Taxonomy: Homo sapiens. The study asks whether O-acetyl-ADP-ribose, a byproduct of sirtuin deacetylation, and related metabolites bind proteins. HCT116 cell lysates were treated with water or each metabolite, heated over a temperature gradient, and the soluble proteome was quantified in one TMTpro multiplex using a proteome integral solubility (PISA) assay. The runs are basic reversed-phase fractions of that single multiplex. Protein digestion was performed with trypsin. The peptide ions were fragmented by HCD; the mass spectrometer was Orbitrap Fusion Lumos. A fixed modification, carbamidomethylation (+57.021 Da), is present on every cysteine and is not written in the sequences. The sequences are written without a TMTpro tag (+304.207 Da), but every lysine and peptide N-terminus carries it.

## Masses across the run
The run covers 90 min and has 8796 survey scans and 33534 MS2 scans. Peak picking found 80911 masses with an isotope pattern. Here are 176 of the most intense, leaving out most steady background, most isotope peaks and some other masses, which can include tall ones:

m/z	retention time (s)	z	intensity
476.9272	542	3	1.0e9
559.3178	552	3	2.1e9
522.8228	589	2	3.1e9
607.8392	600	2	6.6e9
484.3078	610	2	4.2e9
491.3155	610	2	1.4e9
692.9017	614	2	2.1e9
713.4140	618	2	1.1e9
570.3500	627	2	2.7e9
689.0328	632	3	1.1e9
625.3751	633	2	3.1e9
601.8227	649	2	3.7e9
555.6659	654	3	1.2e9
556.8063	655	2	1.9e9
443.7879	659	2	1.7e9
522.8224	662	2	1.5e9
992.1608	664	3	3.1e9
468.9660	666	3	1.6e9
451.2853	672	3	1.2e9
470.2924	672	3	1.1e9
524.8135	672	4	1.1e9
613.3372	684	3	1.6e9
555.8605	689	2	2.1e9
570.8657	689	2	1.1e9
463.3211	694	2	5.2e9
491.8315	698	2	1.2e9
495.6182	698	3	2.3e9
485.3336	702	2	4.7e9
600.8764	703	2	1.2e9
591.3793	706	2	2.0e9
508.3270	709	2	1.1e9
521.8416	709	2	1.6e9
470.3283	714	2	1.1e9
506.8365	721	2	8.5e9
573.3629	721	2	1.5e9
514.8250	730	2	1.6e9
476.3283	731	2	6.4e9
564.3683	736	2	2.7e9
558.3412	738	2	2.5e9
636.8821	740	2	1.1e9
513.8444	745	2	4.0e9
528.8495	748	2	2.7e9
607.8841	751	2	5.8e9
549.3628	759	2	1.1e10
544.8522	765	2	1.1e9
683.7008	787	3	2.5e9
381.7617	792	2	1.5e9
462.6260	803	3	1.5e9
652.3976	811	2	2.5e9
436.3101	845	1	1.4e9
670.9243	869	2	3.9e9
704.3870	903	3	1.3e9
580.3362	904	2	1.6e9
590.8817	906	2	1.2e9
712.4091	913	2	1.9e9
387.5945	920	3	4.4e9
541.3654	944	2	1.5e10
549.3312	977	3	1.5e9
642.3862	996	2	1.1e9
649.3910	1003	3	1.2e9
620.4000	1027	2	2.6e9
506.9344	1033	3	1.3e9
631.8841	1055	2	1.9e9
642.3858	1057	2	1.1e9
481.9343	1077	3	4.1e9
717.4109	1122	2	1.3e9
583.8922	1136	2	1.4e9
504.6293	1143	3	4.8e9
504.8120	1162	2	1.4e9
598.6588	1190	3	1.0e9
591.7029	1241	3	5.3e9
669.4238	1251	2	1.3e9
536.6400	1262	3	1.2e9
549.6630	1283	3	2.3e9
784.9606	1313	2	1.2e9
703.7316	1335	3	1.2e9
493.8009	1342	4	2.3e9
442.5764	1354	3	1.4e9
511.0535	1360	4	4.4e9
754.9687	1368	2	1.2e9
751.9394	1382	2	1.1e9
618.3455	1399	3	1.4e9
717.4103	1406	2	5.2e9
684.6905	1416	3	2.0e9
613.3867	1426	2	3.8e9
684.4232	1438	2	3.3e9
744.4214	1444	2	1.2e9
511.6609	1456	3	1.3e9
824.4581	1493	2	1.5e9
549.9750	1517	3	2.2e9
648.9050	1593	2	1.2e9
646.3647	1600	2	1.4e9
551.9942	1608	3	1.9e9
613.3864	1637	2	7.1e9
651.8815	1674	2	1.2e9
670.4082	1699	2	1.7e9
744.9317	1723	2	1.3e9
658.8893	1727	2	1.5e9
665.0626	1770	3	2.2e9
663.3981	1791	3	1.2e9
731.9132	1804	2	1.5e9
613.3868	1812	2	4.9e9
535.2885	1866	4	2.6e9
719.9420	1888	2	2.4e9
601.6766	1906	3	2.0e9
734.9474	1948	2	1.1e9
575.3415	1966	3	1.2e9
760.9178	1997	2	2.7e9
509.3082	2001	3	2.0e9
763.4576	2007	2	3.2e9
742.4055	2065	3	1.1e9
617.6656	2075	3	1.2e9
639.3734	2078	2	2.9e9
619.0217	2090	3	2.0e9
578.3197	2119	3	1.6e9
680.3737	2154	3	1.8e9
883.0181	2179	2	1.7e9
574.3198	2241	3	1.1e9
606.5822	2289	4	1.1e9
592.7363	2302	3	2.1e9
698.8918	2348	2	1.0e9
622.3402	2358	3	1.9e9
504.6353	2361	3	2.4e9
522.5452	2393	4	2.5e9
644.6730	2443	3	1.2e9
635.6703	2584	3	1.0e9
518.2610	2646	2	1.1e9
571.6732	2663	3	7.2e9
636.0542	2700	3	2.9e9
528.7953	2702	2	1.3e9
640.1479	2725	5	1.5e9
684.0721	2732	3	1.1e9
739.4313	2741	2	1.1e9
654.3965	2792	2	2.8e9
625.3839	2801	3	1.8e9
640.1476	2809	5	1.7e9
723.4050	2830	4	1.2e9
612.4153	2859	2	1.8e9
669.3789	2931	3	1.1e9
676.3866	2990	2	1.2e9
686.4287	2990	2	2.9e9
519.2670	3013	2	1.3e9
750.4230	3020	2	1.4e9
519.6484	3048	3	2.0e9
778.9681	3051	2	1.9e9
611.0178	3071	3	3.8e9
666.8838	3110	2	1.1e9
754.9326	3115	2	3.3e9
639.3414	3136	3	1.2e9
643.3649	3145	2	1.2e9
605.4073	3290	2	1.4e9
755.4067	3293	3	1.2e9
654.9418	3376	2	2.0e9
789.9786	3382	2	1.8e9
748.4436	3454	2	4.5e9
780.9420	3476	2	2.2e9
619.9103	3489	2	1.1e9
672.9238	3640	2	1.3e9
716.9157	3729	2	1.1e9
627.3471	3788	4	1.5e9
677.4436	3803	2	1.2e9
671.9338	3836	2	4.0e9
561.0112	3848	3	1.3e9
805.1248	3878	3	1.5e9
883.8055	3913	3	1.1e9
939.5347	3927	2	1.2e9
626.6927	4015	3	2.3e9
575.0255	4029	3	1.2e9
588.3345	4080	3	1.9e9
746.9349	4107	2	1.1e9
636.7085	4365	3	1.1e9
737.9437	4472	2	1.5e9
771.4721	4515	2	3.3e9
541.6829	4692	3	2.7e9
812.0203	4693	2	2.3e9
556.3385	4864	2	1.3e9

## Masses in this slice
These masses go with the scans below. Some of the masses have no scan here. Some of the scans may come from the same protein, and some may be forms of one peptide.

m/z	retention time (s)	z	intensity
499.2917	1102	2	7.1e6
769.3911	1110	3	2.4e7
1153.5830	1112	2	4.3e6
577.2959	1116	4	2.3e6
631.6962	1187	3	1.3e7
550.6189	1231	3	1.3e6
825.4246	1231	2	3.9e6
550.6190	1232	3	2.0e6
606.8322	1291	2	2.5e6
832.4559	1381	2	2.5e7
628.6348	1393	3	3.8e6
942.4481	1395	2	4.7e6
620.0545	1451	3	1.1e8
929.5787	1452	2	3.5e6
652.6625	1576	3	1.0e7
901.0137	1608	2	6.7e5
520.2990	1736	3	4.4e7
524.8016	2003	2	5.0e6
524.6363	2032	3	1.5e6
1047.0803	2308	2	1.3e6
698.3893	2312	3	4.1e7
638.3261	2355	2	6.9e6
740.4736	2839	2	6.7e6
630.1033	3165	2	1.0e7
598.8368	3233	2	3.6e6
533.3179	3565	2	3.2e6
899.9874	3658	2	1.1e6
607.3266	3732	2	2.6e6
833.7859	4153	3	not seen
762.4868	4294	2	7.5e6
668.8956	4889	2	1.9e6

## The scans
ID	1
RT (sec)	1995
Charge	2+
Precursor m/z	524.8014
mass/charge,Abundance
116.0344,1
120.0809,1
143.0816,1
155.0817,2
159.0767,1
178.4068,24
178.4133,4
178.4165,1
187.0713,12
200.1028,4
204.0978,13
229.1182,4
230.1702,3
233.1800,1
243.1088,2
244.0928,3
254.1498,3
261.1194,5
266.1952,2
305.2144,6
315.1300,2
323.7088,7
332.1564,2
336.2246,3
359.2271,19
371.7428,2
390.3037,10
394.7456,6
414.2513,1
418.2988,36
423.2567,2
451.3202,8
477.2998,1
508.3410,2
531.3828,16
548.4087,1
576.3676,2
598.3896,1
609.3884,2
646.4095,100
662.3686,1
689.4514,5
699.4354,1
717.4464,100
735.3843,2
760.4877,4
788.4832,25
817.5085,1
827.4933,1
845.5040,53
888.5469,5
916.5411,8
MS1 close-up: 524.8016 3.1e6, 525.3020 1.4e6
Assignments: y2 +AN (204.10), y3 +G (261.12), y4 +A (332.16), b1 +I (418.30), b2 +L (531.38), b3 +D (646.41), b4 +A (717.45), b5 +A (788.48), b6 +G (845.50), b7 +A (916.54), y1-NH3 (116.03), y2-NH3 (187.07), y3-H2O (243.11), y3-NH3 (244.09), y4-NH3 (315.13), b4-H2O (699.44), b6-H2O (827.49), a1 (390.30), a4 (689.45), a5 (760.49), a6 (817.51), a7 (888.55), int(AA) (143.08), int(AAG) (200.10), int(LD) (229.12), tag ion (305.21)
Best candidate: ILDAAGAN
Confidence: 99%
Competing matches: none

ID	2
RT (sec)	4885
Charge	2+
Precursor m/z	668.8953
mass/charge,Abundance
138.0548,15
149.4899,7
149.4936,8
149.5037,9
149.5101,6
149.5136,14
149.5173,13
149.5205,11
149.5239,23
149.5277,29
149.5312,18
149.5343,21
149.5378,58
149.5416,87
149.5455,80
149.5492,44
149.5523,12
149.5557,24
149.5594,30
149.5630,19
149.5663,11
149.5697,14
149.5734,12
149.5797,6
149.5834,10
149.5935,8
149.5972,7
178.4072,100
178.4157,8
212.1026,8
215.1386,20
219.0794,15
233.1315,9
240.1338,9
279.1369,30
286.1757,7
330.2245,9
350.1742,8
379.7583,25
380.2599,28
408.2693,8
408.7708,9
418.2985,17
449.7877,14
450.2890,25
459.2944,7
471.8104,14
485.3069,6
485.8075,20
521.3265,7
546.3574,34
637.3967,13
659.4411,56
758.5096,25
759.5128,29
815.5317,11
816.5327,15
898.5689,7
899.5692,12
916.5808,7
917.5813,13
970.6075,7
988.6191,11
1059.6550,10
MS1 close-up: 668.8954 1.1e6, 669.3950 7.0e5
Assignments: y2 +M[Oxidation]L (279.14), y3 +A (350.17), b1 +L (418.30), b2 +Q (546.36), b3 +L (659.44), b4 +V (758.51), b5 +G (815.53), b6 +T (916.58), y2-CH4SO (215.14), y3-CH4SO (286.18), b6-H2O (898.57)
Best candidate: LQLVGTAAM[Oxidation]L
Confidence: 99%
Competing matches: none

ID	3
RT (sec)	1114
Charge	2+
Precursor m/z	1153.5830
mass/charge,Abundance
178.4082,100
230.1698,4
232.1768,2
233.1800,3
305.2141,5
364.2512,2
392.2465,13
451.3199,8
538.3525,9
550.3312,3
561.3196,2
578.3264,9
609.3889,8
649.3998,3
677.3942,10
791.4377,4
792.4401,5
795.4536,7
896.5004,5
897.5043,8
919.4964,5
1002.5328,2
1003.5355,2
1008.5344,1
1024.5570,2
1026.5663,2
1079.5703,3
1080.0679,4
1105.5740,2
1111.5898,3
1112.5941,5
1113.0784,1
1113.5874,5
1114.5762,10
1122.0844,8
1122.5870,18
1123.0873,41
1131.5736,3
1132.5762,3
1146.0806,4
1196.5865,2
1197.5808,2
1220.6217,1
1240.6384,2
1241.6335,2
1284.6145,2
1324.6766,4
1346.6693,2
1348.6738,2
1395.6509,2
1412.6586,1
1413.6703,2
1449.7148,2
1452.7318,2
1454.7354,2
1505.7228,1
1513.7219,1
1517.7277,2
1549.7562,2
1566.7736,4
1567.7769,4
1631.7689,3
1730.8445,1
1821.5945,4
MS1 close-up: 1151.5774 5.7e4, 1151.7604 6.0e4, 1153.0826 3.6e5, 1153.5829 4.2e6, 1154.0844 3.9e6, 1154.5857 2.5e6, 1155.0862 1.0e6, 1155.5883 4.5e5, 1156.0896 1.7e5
Assignments: y1 +K (451.32), y2 +S (538.35), y3 +A (609.39), y5 +GE (795.45), y6 +T (896.50), y7 +Q (1024.56), y8 +S (1111.59), y9 +E (1240.64), b1 +S (392.25), b2 +W (578.33), b3 +V (677.39), b4 +N (791.44), b5 +Q (919.50), b6-CH4SO (1002.53), b7-CH4SO (1131.57), b9-CH4SO (1346.67), a1 (364.25), a2 (550.33), a3 (649.40), tag ion (305.21), b6-CH4SO iso1 (1003.54), b7-CH4SO iso1 (1132.58), y9 iso1 (1241.63)
Best candidate: SWVNQM[Oxidation]ESQTGEASK
Confidence: 99%
Competing matches: none

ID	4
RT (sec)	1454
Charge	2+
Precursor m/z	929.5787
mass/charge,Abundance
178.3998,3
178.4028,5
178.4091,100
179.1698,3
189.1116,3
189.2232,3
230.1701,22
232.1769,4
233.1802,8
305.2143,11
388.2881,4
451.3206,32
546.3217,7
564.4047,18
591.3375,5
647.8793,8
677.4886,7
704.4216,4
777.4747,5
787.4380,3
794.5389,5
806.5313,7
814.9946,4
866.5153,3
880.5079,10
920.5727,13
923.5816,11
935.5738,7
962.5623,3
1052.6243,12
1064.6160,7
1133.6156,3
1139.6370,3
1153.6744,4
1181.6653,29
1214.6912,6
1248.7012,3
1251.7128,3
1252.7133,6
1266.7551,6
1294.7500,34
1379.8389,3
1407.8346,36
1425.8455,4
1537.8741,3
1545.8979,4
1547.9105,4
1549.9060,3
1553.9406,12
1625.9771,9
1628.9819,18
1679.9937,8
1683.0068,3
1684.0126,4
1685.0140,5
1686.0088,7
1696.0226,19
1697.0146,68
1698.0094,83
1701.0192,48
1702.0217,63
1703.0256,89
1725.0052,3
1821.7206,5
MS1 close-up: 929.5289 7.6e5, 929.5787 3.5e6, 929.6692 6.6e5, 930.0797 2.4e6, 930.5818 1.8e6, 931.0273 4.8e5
Assignments: y1 +K (451.32), y2 +L (564.40), y3 +I (677.49), y4 +E (806.53), y5 +E (935.57), y6 +E (1064.62), b2 +GK (794.54), b3 +E (923.58), b4 +E (1052.62), b5 +E (1181.67), b5 2+ (591.34), b6 +I (1294.75), b6 2+ (647.88), b7 +L (1407.83), b7 2+ (704.42), a5 (1153.67), a6 (1266.76), a7 (1379.84), precursor-H2O 2+ (920.57), tag ion (305.21)
Best candidate: GKEEEILK
Confidence: 99%
Competing matches: none

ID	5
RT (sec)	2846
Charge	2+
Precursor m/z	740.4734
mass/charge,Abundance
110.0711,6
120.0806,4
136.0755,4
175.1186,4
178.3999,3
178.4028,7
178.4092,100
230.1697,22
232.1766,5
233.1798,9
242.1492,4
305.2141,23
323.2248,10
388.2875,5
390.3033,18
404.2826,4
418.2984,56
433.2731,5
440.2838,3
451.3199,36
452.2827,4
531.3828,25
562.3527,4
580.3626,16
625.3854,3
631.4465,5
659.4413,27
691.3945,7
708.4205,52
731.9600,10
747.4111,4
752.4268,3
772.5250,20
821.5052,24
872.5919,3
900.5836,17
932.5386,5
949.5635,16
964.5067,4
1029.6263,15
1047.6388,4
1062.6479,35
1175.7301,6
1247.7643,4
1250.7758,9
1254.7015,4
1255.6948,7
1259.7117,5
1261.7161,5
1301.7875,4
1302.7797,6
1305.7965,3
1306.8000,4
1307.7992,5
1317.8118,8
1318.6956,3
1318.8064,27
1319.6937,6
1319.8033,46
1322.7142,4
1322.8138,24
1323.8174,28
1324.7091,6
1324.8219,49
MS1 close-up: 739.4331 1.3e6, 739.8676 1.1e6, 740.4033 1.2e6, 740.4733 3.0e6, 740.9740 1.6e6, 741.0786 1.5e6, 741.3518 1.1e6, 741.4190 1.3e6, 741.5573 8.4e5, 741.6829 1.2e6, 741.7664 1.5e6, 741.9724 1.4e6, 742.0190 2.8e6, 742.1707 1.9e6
Assignments: y1 +K (451.32), y2 +E (580.36), y3 +Q (708.42), y4 +L (821.51), y5 +Q (949.56), y6 +L (1062.65), b1 +I (418.30), b2 +L (531.38), b3 +Q (659.44), b4 +L (772.53), b5 +Q (900.58), b6 +E (1029.63), y2-H2O (562.35), y3-NH3 (691.39), y5-NH3 (932.54), a1 (390.30), a3 (631.45), a5 (872.59), precursor-NH3 2+ (731.96), int(LQ) (242.15), tag ion (305.21)
Best candidate: ILQLQEK
Confidence: 99%
Competing matches: none

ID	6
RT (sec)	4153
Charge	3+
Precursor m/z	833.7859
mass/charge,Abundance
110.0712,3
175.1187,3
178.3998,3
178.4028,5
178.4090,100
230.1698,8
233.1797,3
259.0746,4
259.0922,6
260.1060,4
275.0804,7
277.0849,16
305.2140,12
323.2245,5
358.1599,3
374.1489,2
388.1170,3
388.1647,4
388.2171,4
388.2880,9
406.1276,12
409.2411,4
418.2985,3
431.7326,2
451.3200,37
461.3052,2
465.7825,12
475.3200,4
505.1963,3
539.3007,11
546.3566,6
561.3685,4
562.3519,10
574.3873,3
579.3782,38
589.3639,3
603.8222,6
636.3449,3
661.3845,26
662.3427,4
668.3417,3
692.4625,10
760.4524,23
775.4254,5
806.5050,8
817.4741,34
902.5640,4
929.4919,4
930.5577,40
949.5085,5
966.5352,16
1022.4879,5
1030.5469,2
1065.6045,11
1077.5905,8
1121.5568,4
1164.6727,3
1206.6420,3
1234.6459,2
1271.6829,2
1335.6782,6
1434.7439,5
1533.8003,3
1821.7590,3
Assignments: y1 +K (451.32), y2 +Q (579.38), y3 +I (692.46), y4 +N (806.51), y5 +C (966.54), y6 +V (1065.60), y7 +V (1164.67), b2 +GI (475.32), b3 +A (546.36), b4 +D (661.38), b5 +V (760.45), b6 +G (817.47), b7 +L (930.56), b8 +M[Oxidation] (1077.59), b9 +E (1206.64), b10 +E (1335.68), b11 +V (1434.74), y2-H2O (561.37), y2-NH3 (562.35), y5-NH3 (949.51), b10-CH4SO (1271.68), a7 (902.56), int(M[Oxidation]E-H2O) (259.07), int(EE) (259.09), int(VC) (260.11), int(CN) (275.08), int(M[Oxidation]E) (277.08), int(EEV) (358.16), int(VCN) (374.15), int(M[Oxidation]EE-H2O) (388.12), int(CNI) (388.16), int(M[Oxidation]EE) (406.13), int(M[Oxidation]EEV) (505.20), tag ion (305.21)
Best candidate: GIADVGLM[Oxidation]EEVVCNIQK
Confidence: 99%
Competing matches: none

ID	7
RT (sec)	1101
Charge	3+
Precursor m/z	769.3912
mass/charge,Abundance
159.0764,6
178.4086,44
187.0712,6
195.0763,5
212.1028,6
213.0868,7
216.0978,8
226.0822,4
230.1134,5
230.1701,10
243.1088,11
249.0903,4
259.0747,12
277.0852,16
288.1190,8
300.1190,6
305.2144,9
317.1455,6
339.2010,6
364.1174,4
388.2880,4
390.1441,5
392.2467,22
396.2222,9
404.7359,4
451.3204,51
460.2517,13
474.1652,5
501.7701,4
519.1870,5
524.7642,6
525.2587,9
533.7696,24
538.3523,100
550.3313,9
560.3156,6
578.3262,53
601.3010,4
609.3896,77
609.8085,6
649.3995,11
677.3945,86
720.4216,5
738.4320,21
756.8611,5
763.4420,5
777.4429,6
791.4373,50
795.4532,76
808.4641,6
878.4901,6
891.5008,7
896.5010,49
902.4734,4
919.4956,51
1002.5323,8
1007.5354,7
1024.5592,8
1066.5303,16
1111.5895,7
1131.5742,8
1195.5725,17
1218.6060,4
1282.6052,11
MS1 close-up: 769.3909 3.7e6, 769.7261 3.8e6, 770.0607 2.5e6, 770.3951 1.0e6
The same neutral mass as scan 3, at another charge and at about the same time. Shared peaks include that scan's b5, y1, y2, y3, y5, y6, y7 and y8.
Assignments: y1 +K (451.32), y2 +S (538.35), y3 +A (609.39), y4 +E (738.43), y5 +G (795.45), y6 +T (896.50), y7 +Q (1024.56), y8 +S (1111.59), b1 +S (392.25), b2 +W (578.33), b3 +V (677.39), b4 +N (791.44), b5 +Q (919.50), b6 +M[Oxidation] (1066.53), b7 +E (1195.57), b8 +S (1282.61), y4-H2O (720.42), y5-H2O (777.44), y6-H2O (878.49), y7-NH3 (1007.54), b2-H2O (560.32), b5-NH3 (902.47), b6-CH4SO (1002.53), b7-CH4SO (1131.57), b8-CH4SO (1218.61), a2 (550.33), a3 (649.40), a4 (763.44), a5 (891.50), int(TG) (159.08), int(GE) (187.07), int(QT-H2O) (212.10), int(SQ) (216.10), int(QT) (230.11), int(NQ) (243.11), int(M[Oxidation]E-CO) (249.09), int(M[Oxidation]E-H2O) (259.07), int(M[Oxidation]E) (277.09), int(TGE) (288.12), int(SQT) (317.15), int(M[Oxidation]ES) (364.12), int(NQM[Oxidation]) (390.14), int(NQM[Oxidation]E) (519.19), tag ion (305.21)
Best candidate: SWVNQM[Oxidation]ESQTGEASK
Confidence: 99%
Competing matches: none

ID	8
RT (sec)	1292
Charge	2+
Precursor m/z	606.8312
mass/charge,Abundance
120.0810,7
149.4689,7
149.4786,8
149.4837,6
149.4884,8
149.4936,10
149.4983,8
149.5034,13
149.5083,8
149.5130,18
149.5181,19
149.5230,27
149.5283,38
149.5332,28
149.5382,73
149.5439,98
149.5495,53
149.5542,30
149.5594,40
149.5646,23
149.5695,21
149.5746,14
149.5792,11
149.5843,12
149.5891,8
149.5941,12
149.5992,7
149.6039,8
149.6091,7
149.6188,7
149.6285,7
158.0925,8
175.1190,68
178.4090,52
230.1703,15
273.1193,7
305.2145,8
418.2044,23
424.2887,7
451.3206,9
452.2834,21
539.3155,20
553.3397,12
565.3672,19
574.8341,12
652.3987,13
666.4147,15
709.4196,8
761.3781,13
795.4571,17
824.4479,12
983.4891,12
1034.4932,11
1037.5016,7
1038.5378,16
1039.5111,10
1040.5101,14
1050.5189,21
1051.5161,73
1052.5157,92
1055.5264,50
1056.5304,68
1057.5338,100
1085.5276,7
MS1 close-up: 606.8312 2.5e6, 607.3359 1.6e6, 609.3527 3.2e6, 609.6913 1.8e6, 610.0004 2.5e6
Assignments: y1 +R (175.12), y3 +QD (418.20), y6 +LTE (761.38), b1 +F (452.28), b2 +L (565.37), b3 +T (666.41), b4 +E (795.46), b6 +QD (1038.54), y1-NH3 (158.09), y2-NH3 (273.12), a1 (424.29), imm F (120.08), tag ion (305.21)
Best candidate: FLTEQDR
Confidence: 90%
Competing matches: none

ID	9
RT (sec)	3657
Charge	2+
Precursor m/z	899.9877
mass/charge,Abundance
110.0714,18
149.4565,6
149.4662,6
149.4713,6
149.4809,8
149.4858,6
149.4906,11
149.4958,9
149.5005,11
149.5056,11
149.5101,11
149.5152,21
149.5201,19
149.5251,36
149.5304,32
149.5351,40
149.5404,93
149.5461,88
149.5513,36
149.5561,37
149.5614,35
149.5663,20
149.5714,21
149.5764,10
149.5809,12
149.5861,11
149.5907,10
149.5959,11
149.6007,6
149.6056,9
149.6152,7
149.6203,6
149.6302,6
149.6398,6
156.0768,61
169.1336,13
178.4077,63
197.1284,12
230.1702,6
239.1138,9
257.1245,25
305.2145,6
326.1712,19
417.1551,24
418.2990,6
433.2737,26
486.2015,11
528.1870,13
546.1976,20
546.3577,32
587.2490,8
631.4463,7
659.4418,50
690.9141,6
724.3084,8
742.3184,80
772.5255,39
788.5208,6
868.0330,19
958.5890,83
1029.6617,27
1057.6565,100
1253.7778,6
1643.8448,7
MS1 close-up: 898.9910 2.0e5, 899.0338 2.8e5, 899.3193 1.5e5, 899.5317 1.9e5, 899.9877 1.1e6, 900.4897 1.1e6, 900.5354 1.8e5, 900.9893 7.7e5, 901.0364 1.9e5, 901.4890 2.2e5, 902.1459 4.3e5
Assignments: y1 +H (156.08), y2 +T (257.12), y3 +C (417.16), y4 +E (546.20), y6 +PV (742.32), b1 +Q (433.27), b2 +L (546.36), b3 +L (659.44), b4 +L (772.53), b6 +EG (958.59), b7 +V (1057.66), b9 +PV (1253.78), y2-H2O (239.11), y4-H2O (528.19), y6-H2O (724.31), a3 (631.45), a7 (1029.66), int(VP-CO) (169.13), int(VP) (197.13), int(PVE) (326.17), int(PVEC) (486.20), int(PVECT) (587.25), imm H (110.07), tag ion (305.21)
Best candidate: QLLLEGVPVECTH
Confidence: 99%
Competing matches: none

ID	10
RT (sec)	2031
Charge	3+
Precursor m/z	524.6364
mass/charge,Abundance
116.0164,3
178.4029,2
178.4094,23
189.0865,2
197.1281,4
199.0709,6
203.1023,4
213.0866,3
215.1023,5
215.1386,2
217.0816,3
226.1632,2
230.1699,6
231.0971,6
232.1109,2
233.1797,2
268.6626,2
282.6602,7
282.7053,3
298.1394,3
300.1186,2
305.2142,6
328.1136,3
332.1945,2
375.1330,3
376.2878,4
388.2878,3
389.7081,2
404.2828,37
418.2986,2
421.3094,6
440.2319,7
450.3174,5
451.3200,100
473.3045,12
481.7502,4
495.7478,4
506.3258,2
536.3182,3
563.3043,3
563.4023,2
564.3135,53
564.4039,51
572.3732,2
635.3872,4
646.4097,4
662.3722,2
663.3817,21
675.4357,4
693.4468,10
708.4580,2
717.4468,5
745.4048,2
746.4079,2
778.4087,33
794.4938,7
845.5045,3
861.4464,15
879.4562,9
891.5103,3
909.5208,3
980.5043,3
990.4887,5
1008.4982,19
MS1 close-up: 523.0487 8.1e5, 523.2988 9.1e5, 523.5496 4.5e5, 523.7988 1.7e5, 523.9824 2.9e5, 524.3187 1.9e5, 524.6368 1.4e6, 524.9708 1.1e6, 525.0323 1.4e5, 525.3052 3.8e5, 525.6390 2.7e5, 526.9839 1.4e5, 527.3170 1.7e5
Assignments: y1 +K (451.32), y1 2+ (226.16), y2 +I (564.40), y2 2+ (282.71), y3 +E (693.45), y4 +T (794.49), y5 +D (909.52), b1 +V (404.28), b2 +C (564.31), b3 +V (663.38), b4 +D (778.41), b5 +T (879.46), b6 +E (1008.50), y3-H2O (675.44), y5-H2O (891.51), b5-H2O (861.45), b6-H2O (990.49), a1 (376.29), a2 (536.32), a3 (635.39), a6 (980.50), int(DT-CO) (189.09), int(DT-H2O) (199.07), int(TE-CO) (203.10), int(TE-H2O) (213.09), int(VD) (215.10), int(DT) (217.08), int(TE) (231.10), int(CVD) (375.13), tag ion (305.21)
Best candidate: VCVDTEIK
Confidence: 99%
Competing matches: none

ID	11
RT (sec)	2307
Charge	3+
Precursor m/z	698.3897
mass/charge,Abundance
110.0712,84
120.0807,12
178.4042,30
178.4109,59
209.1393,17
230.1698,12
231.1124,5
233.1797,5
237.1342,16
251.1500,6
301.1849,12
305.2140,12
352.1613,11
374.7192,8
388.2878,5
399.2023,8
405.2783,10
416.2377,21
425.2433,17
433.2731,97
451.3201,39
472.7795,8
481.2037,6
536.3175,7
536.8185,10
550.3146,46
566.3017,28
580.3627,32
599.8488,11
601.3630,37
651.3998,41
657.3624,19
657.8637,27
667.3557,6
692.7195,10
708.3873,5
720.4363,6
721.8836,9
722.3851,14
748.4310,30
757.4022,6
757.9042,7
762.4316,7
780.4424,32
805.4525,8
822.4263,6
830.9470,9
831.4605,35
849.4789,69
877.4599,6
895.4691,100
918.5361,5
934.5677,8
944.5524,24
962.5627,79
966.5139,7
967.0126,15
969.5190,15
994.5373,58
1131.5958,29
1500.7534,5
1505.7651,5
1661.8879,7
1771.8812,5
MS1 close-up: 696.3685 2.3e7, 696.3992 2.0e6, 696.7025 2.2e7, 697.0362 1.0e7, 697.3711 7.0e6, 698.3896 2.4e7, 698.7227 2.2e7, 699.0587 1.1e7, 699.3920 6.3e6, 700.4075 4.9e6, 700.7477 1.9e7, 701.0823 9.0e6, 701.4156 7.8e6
Assignments: y1 +K (451.32), y2 +E (580.36), y3 +A (651.40), y4 +E (780.44), y5 +D (895.47), y6 +V (994.54), y7 +H (1131.60), y7 2+ (566.30), y12 2+ (830.95), b1 +Q (433.27), b3 +PA (601.36), b4 +F (748.43), b5 +T (849.48), b6 +I (962.56), b7 2+ +H (550.31), b8 2+ +V (599.85), b9 2+ +D (657.36), b10 2+ +E (721.88), b11 2+ +A (757.40), y4-H2O (762.43), y5-H2O (877.46), y12-NH3 2+ (822.43), b5-H2O (831.46), b6-H2O (944.55), a1 (405.28), a4 (720.44), a6 (934.57), precursor-NH3 3+ (692.72), int(HV-CO) (209.14), int(HV) (237.13), int(IH) (251.15), int(HVD) (352.16), int(HVDE) (481.20), int(PAFTIH) (667.36), imm H (110.07), imm F (120.08), tag ion (305.21), b9 2+ iso1 (657.86), b10 2+ iso1 (722.39), b11 2+ iso1 (757.90)
Best candidate: QPAFTIHVDEAEK
Confidence: 99%
Competing matches: none

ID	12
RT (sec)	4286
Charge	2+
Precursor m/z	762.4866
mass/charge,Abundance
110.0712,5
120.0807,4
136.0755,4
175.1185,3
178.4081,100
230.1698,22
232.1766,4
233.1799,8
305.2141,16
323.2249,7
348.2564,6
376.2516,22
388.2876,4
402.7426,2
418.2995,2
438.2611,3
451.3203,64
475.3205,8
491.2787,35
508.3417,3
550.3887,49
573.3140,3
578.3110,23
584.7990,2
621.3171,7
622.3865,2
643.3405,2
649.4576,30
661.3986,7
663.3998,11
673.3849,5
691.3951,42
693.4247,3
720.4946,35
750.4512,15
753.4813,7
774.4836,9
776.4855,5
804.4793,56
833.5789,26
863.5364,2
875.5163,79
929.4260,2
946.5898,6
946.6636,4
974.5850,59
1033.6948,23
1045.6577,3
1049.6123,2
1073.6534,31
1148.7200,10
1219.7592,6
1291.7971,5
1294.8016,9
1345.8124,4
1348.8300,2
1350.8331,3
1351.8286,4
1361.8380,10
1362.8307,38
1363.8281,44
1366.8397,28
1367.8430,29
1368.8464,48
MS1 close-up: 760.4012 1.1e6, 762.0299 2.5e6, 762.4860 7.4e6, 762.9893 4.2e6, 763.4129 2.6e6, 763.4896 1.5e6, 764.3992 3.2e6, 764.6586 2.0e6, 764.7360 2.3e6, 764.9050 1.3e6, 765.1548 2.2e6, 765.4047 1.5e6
Assignments: y1 +K (451.32), y2 +V (550.39), y3 +V (649.46), y4 +A (720.49), y5 +L (833.58), y6 +L (946.66), y7 +S (1033.69), y8 +D (1148.72), b1 +A (376.25), b2 +D (491.28), b3 +S (578.31), b4 +L (691.40), b5 +L (804.48), b6 +A (875.52), b7 +V (974.59), b8 +V (1073.65), y7-H2O 2+ (508.34), b4-H2O (673.38), a1 (348.26), a4 (663.40), a5 (776.49), a7 (946.59), a8 (1045.66), precursor-H2O 2+ (753.48), tag ion (305.21)
Best candidate: ADSLLAVVK
Confidence: 99%
Competing matches: none

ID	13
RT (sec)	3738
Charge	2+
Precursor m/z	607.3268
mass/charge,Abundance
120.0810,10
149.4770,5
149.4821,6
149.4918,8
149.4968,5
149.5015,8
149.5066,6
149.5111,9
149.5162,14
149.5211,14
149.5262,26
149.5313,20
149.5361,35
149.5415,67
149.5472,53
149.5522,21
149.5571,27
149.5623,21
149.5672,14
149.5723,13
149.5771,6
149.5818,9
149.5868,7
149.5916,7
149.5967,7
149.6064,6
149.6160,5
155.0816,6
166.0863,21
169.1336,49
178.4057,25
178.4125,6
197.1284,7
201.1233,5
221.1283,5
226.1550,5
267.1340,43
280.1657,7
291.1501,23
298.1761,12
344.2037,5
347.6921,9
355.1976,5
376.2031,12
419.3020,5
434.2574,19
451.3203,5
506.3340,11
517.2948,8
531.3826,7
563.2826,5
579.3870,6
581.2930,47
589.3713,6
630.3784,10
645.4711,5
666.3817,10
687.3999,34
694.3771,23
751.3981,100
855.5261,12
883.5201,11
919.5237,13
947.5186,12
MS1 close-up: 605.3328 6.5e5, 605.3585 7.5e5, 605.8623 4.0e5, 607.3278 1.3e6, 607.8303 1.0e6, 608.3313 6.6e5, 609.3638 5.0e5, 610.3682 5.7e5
Assignments: y1 +F (166.09), y2 +T (267.13), b1 +E (434.26), b2 +M[Oxidation] (581.29), b3 +L (694.38), b4 +G (751.40), b6 +PV (947.52), b2-CH4SO (517.29), b2-H2O (563.28), b3-CH4SO (630.38), b4-CH4SO (687.40), b6-CH4SO (883.52), a3 (666.38), a6 (919.52), int(PVT-H2O) (280.17), int(PVT) (298.18), int(GPVT) (355.20), imm F (120.08)
Best candidate: EM[Oxidation]LGPVTF
Confidence: 99%
Competing matches: none

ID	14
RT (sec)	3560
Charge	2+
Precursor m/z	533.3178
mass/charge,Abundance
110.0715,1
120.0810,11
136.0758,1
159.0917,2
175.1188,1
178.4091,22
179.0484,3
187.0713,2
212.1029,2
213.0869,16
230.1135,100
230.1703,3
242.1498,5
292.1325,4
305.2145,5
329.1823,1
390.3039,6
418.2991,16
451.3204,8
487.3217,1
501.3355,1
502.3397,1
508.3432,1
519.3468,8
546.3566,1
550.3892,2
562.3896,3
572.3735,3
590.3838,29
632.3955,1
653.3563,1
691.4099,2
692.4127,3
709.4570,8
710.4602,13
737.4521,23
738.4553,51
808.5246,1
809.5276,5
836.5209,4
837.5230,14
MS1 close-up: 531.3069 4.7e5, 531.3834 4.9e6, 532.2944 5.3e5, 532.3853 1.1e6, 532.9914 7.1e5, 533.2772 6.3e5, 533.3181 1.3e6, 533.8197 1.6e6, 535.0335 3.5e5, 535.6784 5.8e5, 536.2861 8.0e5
Assignments: y2 +PN (230.11), y3 +V (329.18), b1 +I (418.30), b2 +T (519.35), b3 +A (590.38), b4 +F (737.45), b5 +V (836.52), y2-H2O (212.10), y2-NH3 (213.09), b2-H2O (501.34), b3-H2O (572.37), a1 (390.30), a3 (562.39), a4 (709.46), a5 (808.52), imm F (120.08), tag ion (305.21)
Best candidate: ITAFVPN
Confidence: 98%
Competing matches: none

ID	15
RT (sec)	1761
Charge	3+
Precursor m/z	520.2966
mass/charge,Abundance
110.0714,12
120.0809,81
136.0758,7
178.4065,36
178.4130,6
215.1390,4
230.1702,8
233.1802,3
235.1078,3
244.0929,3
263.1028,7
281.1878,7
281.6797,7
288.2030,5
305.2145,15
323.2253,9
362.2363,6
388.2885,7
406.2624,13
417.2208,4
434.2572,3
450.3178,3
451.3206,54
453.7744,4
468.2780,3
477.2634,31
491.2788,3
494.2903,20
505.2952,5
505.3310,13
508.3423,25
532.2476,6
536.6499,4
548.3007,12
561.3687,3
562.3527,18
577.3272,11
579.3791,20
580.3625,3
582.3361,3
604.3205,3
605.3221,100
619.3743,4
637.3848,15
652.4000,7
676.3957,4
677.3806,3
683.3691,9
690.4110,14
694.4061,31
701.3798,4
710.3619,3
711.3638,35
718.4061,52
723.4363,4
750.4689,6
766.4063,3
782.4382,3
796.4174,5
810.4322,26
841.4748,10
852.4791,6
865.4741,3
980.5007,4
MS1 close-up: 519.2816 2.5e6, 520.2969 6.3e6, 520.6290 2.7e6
Assignments: y1 +K (451.32), y2 +Q (579.38), y3 +D (694.41), y4 +F (841.47), b1 +G (362.24), b2 +D (477.26), b3 +Q (605.32), b4 +L (718.41), b5 +F (865.47), b6 +D (980.50), y2-H2O (561.37), y2-NH3 (562.35), y2-NH3 2+ (281.68), y3-H2O (676.40), y3-NH3 (677.38), b4-NH3 (701.38), a3 (577.33), a4 (690.41), int(FD-CO) (235.11), int(DQ) (244.09), int(FD) (263.10), imm F (120.08), tag ion (305.21)
Best candidate: GDQLFDQK
Confidence: 99%
Competing matches: none
Probably mixed in: ADGYVLEGK, charge 3, m/z 520.64; its peaks: b2 (491.28), y2 (508.34), b3 (548.30), y3 (637.38), b4 (711.36), y4 (750.47), b5 (810.43)

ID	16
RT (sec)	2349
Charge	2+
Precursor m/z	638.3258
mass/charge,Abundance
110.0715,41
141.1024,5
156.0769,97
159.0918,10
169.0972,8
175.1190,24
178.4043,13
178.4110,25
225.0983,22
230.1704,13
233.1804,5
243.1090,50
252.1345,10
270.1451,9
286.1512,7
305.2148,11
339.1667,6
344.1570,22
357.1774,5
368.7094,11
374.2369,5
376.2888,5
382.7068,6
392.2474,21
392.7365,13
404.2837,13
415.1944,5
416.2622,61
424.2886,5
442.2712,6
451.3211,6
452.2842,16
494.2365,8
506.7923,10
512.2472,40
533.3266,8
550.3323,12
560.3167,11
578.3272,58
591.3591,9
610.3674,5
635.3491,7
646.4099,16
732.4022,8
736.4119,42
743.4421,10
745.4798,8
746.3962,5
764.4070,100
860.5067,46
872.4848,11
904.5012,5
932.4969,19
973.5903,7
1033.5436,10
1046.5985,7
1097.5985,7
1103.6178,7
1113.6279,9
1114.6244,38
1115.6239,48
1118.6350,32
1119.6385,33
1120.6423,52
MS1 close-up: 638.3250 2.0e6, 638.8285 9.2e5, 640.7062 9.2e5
Assignments: y1 +H (156.08), y2 +S (243.11), y3 +T (344.16), y4 +A (415.19), y5 +P (512.25), b1 +S (392.25), b2 +W (578.33), b3 +W (764.41), b5 +PA (932.50), b6 +T (1033.54), y2-H2O (225.10), y5-H2O (494.24), b2-H2O (560.32), b3-H2O (746.40), a2 (550.33), a3 (736.41), a5 (904.50), int(PA-CO) (141.10), int(PA) (169.10), int(PAT-H2O) (252.13), int(PAT) (270.15), int(PATS) (357.18), imm H (110.07), imm W (159.09), tag ion (305.21)
Best candidate: SWWPATSH
Confidence: 99%
Competing matches: none

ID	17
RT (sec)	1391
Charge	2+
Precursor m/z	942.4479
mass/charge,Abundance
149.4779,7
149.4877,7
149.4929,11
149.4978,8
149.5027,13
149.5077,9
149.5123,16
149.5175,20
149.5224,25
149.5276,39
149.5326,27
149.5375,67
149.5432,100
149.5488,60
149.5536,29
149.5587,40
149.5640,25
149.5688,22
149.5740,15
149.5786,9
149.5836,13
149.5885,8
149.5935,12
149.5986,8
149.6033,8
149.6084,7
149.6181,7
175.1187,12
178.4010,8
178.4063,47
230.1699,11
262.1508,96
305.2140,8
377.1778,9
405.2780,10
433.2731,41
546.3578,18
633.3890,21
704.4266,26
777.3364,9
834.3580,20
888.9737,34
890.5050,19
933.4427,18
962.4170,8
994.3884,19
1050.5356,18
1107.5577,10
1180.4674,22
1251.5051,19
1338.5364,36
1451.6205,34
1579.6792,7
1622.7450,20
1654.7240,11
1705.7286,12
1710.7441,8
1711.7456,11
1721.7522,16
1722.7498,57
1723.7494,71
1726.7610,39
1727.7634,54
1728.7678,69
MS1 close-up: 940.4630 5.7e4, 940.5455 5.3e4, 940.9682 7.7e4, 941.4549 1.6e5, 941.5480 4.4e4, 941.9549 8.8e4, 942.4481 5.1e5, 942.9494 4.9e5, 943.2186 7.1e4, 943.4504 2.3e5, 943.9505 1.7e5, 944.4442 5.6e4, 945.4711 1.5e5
Assignments: y1 +R (175.12), y2 +S (262.15), y3 +D (377.18), y7 (777.34), y8 +G (834.36), y9 +C (994.39), y10 +W (1180.47), y11 +A (1251.51), y12 +S (1338.54), y13 +L (1451.62), b1 +Q (433.27), b2 +L (546.36), b3 +S (633.39), b4 +A (704.43), b5 +W (890.51), b6 +C (1050.54), b7 +G (1107.56), b12 (1622.75), a1 (405.28), precursor-H2O 2+ (933.44), tag ion (305.21)
Best candidate: QLSAWCGPSSEDSR
Confidence: 99%
Competing matches: none

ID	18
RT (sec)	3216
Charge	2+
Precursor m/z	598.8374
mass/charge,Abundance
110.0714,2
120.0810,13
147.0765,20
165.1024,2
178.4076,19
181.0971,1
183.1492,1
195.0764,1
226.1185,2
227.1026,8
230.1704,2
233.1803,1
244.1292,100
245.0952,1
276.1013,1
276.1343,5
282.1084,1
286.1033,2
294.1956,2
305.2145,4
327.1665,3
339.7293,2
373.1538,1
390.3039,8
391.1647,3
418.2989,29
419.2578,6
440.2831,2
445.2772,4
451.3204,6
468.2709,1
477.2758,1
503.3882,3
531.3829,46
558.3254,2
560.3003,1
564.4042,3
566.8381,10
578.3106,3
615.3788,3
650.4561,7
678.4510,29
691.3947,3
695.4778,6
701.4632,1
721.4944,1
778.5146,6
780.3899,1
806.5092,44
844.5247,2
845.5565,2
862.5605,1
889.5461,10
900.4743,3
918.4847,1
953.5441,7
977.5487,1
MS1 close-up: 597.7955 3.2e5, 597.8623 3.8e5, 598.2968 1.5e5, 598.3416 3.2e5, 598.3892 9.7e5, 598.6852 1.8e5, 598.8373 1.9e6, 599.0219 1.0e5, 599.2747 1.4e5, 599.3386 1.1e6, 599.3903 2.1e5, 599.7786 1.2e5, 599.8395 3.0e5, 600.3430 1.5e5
Assignments: y1 +Q (147.08), y2 +P (244.13), y3 +M[Oxidation] (391.16), b1 +L (418.30), b2 +I (531.38), b3 +F (678.45), b4 +Q (806.51), b5 +M[Oxidation] (953.54), y2-H2O (226.12), y2-NH3 (227.10), y3-CH4SO (327.17), y3-H2O (373.15), b5-CH4SO (889.55), a1 (390.30), a2 (503.39), a3 (650.46), a4 (778.51), precursor-CH4SO 2+ (566.84), int(M[Oxidation]P) (245.10), int(QM[Oxidation]) (276.10), int(FQ) (276.13), imm F (120.08), tag ion (305.21)
Best candidate: LIFQM[Oxidation]PQ
Confidence: 99%
Competing matches: none

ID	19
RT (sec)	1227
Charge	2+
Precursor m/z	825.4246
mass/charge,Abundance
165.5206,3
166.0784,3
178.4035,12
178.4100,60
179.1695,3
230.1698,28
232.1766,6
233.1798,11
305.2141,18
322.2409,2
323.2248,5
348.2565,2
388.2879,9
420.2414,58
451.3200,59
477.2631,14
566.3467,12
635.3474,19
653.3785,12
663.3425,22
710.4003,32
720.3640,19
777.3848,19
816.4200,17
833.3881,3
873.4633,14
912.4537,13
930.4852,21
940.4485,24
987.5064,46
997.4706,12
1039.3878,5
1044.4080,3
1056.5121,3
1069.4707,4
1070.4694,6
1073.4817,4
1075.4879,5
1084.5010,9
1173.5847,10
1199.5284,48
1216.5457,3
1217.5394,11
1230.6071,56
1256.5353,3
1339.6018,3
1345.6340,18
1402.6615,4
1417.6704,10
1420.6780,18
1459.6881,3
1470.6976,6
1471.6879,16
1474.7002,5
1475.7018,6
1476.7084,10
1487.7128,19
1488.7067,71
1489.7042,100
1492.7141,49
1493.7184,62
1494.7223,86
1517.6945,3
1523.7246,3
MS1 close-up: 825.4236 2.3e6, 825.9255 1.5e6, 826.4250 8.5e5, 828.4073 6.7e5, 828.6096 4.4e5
Assignments: y1 +K (451.32), y2 +D (566.35), y3 +S (653.38), y4 +G (710.40), y5 +Y (873.46), y6 +G (930.49), y7 +G (987.51), y8 +W (1173.58), y9 +G (1230.61), b1 +D (420.24), b2 +G (477.26), b3 +W (663.34), b4 +G (720.36), b5 +G (777.38), b6 +Y (940.45), b7 +G (997.47), b8 +S (1084.50), b9 +D (1199.53), a3 (635.35), a6 (912.45), a8 (1056.51), precursor-H2O 2+ (816.42), tag ion (305.21)
Best candidate: DGWGGYGSDK
Confidence: 99%
Competing matches: none

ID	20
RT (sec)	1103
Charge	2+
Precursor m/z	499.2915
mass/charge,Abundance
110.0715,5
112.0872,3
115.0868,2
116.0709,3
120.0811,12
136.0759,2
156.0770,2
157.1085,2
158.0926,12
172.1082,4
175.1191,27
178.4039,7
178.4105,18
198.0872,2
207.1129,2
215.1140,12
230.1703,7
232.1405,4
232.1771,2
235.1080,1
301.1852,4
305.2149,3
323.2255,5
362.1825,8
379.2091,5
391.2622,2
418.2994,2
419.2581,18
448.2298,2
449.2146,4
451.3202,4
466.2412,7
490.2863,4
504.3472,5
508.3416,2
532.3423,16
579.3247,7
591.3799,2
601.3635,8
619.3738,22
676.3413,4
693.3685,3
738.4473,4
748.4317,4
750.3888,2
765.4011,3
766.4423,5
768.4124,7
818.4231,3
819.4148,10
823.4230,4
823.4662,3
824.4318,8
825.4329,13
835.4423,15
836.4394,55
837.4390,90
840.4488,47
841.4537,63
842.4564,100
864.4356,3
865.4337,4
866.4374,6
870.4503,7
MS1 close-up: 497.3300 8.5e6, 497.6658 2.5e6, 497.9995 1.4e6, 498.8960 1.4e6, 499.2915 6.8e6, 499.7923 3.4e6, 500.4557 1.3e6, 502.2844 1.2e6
Assignments: y1 +R (175.12), y2 +G (232.14), y3 +F (379.21), y4 +S (466.24), y5 +I (579.32), b2 +GG (419.26), b3 +I (532.34), b4 +S (619.37), b5 +F (766.44), b6 +G (823.47), y1-H2O (157.11), y1-NH3 (158.09), y2-NH3 (215.11), y3-NH3 (362.18), y4-H2O (448.23), y4-NH3 (449.21), b4-H2O (601.36), b5-H2O (748.43), a2 (391.26), a3 (504.35), a4 (591.38), a5 (738.45), precursor-H2O 2+ (490.29), imm R-NH3 (112.09), imm F (120.08), tag ion (305.21)
Best candidate: GGISFGR
Confidence: 99%
Competing matches: none

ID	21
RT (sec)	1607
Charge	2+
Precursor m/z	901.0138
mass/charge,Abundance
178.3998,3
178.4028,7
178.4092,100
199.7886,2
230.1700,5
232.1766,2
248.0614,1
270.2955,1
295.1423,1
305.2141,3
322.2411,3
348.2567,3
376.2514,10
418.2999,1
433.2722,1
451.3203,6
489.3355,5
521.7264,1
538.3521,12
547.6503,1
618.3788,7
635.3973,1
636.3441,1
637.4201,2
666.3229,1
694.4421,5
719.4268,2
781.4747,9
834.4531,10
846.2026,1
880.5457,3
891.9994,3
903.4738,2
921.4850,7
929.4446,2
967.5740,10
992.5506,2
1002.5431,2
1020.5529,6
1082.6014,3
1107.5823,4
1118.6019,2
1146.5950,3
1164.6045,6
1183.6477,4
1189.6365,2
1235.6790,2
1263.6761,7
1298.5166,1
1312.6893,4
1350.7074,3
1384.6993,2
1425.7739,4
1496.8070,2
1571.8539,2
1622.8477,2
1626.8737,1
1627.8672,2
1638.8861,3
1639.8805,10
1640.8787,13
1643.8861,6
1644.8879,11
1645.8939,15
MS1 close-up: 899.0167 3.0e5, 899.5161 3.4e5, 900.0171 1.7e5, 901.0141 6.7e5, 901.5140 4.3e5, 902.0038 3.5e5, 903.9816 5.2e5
Assignments: y1 +K (451.32), y2 +S (538.35), y3 +V (637.42), y4 +G (694.44), y5 +S (781.47), y6 +V (880.55), y7 +S (967.57), y8 +D (1082.60), y9 +T (1183.65), y10 +E (1312.69), y11 +L (1425.77), b1 +A (376.25), b2 +L (489.34), b3 +E (618.38), b4 +T (719.43), b5 +D (834.45), b6 +S (921.49), b7 +V (1020.55), b8 +S (1107.58), b9 +G (1164.60), b10 +V (1263.68), b11 +S (1350.71), b6-H2O (903.47), b7-H2O (1002.54), b9-H2O (1146.60), a1 (348.26), a10 (1235.68), tag ion (305.21)
Best candidate: ALETDSVSGVSK
Confidence: 99%
Competing matches: none

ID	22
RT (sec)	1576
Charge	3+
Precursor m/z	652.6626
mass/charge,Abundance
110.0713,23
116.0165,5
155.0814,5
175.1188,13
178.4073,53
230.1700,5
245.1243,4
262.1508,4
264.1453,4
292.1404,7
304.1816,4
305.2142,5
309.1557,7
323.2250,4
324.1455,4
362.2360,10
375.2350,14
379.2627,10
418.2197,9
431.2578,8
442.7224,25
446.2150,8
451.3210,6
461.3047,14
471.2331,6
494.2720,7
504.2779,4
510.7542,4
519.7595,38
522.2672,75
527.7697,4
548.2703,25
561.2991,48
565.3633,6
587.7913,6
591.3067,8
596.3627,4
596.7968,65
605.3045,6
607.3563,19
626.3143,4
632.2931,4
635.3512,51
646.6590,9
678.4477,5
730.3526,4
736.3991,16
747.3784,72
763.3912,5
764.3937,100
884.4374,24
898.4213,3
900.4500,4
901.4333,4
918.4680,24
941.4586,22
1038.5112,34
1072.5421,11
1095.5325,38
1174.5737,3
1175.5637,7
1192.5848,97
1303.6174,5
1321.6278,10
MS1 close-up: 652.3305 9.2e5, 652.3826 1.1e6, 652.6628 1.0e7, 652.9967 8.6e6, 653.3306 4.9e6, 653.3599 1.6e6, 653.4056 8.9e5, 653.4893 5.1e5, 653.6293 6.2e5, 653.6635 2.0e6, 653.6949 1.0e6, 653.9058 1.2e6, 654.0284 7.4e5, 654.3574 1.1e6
Assignments: y1 +R (175.12), y2 +S (262.15), y3 +L (375.24), y4 +E (504.28), y5 +G (561.30), y6 +W (747.38), y7 +H (884.44), y7 2+ (442.72), y8 +G (941.46), y8 2+ (471.23), y9 +P (1038.51), y9 2+ (519.76), y10 +G (1095.53), y10 2+ (548.27), y11 +P (1192.58), y11 2+ (596.80), y12 +E (1321.63), b1 +G (362.24), b2 +C (522.27), b3 +I (635.35), b4 +E (764.39), b6 +PG (918.47), b8 +PG (1072.54), b9 2+ +H (605.30), y2-NH3 (245.12), y6-NH3 (730.35), y9-H2O 2+ (510.75), y11-H2O (1174.57), y11-NH3 (1175.56), y11-H2O 2+ (587.79), y12-H2O (1303.62), b6-H2O (900.45), a2 (494.27), a3 (607.36), a4 (736.40), precursor-H2O 3+ (646.66), int(PG) (155.08), int(PGH) (292.14), int(PGPG) (309.16), int(HW) (324.15), int(PGPGH) (446.22), int(PGPGHW) (632.29), imm H (110.07), tag ion (305.21)
Best candidate: GCIEPGPGHWGELSR
Confidence: 99%
Competing matches: none

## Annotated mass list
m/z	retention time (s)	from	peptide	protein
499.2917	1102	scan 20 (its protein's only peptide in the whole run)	GGISFGR	ASTN2 (rests on one peptide)
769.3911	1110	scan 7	SWVNQM[Oxidation]ESQTGEASK	IQGAP1
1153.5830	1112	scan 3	SWVNQM[Oxidation]ESQTGEASK	IQGAP1
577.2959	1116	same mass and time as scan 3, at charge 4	SWVNQM[Oxidation]ESQTGEASK	IQGAP1
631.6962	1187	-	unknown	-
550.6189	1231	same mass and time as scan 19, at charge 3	DGWGGYGSDK	SAFB (or a close relative)
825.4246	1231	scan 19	DGWGGYGSDK	SAFB (or a close relative)
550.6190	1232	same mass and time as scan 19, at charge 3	DGWGGYGSDK	SAFB (or a close relative)
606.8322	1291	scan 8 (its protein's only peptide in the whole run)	FLTEQDR	STIL (rests on one peptide)
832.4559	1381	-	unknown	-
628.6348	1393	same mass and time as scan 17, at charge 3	QLSAWCGPSSEDSR	POP1
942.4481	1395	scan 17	QLSAWCGPSSEDSR	POP1
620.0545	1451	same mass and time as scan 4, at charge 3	GKEEEILK	POP1
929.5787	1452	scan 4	GKEEEILK	POP1
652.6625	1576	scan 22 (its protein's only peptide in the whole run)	GCIEPGPGHWGELSR	CCDC97 (rests on one peptide)
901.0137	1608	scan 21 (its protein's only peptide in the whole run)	ALETDSVSGVSK	SUZ12 (rests on one peptide)
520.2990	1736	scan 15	GDQLFDQK	TTF2
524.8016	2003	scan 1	ILDAAGAN	GRHPR
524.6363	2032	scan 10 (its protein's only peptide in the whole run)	VCVDTEIK	PUS3 (rests on one peptide)
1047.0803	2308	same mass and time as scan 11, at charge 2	QPAFTIHVDEAEK	CCNA2
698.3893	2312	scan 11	QPAFTIHVDEAEK	CCNA2
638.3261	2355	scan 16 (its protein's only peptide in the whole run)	SWWPATSH	MARS2 (rests on one peptide)
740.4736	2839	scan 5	ILQLQEK	TTF2
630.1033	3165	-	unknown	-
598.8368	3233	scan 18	LIFQM[Oxidation]PQ	IQGAP1 (or a close relative)
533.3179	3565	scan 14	ITAFVPN	RPS23
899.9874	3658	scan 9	QLLLEGVPVECTH	POP1
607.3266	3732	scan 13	EM[Oxidation]LGPVTF	POP1
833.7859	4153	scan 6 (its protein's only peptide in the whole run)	GIADVGLM[Oxidation]EEVVCNIQK	GMEB1 (rests on one peptide)
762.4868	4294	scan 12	ADSLLAVVK	SAFB (or a close relative)
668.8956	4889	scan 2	LQLVGTAAM[Oxidation]L	CCNA2 (or a close relative)

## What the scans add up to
- Scans 2 and 11: 2 peptides of Cyclin-A2 (CCNA2, P20248). These scans cover residues 96-108 and 253-262 of its 432 residues. 1 of the peptides could also come from a close relative.
- Scans 3, 7 and 18: 2 peptides of Ras GTPase-activating-like protein IQGAP1 (IQGAP1, P46940). These scans cover residues 989-995 and 1097-1111 of its 1657 residues. 1 of the peptides could also come from a close relative.
- Scans 4, 9, 13 and 17: 4 peptides of Ribonucleases P/MRP protein subunit POP1 (POP1, Q99575). These scans cover residues 257-264, 303-310, 538-550 and 814-827 of its 1024 residues.
- Scans 5 and 15: 2 peptides of Transcription termination factor 2 (TTF2, Q9UNY4). These scans cover residues 159-166 and 1126-1132 of its 1162 residues.
- Scans 12 and 19: 2 peptides of Scaffold attachment factor B1 (SAFB, Q15424). These scans cover residues 286-294 and 796-805 of its 915 residues. Each could also come from a close relative.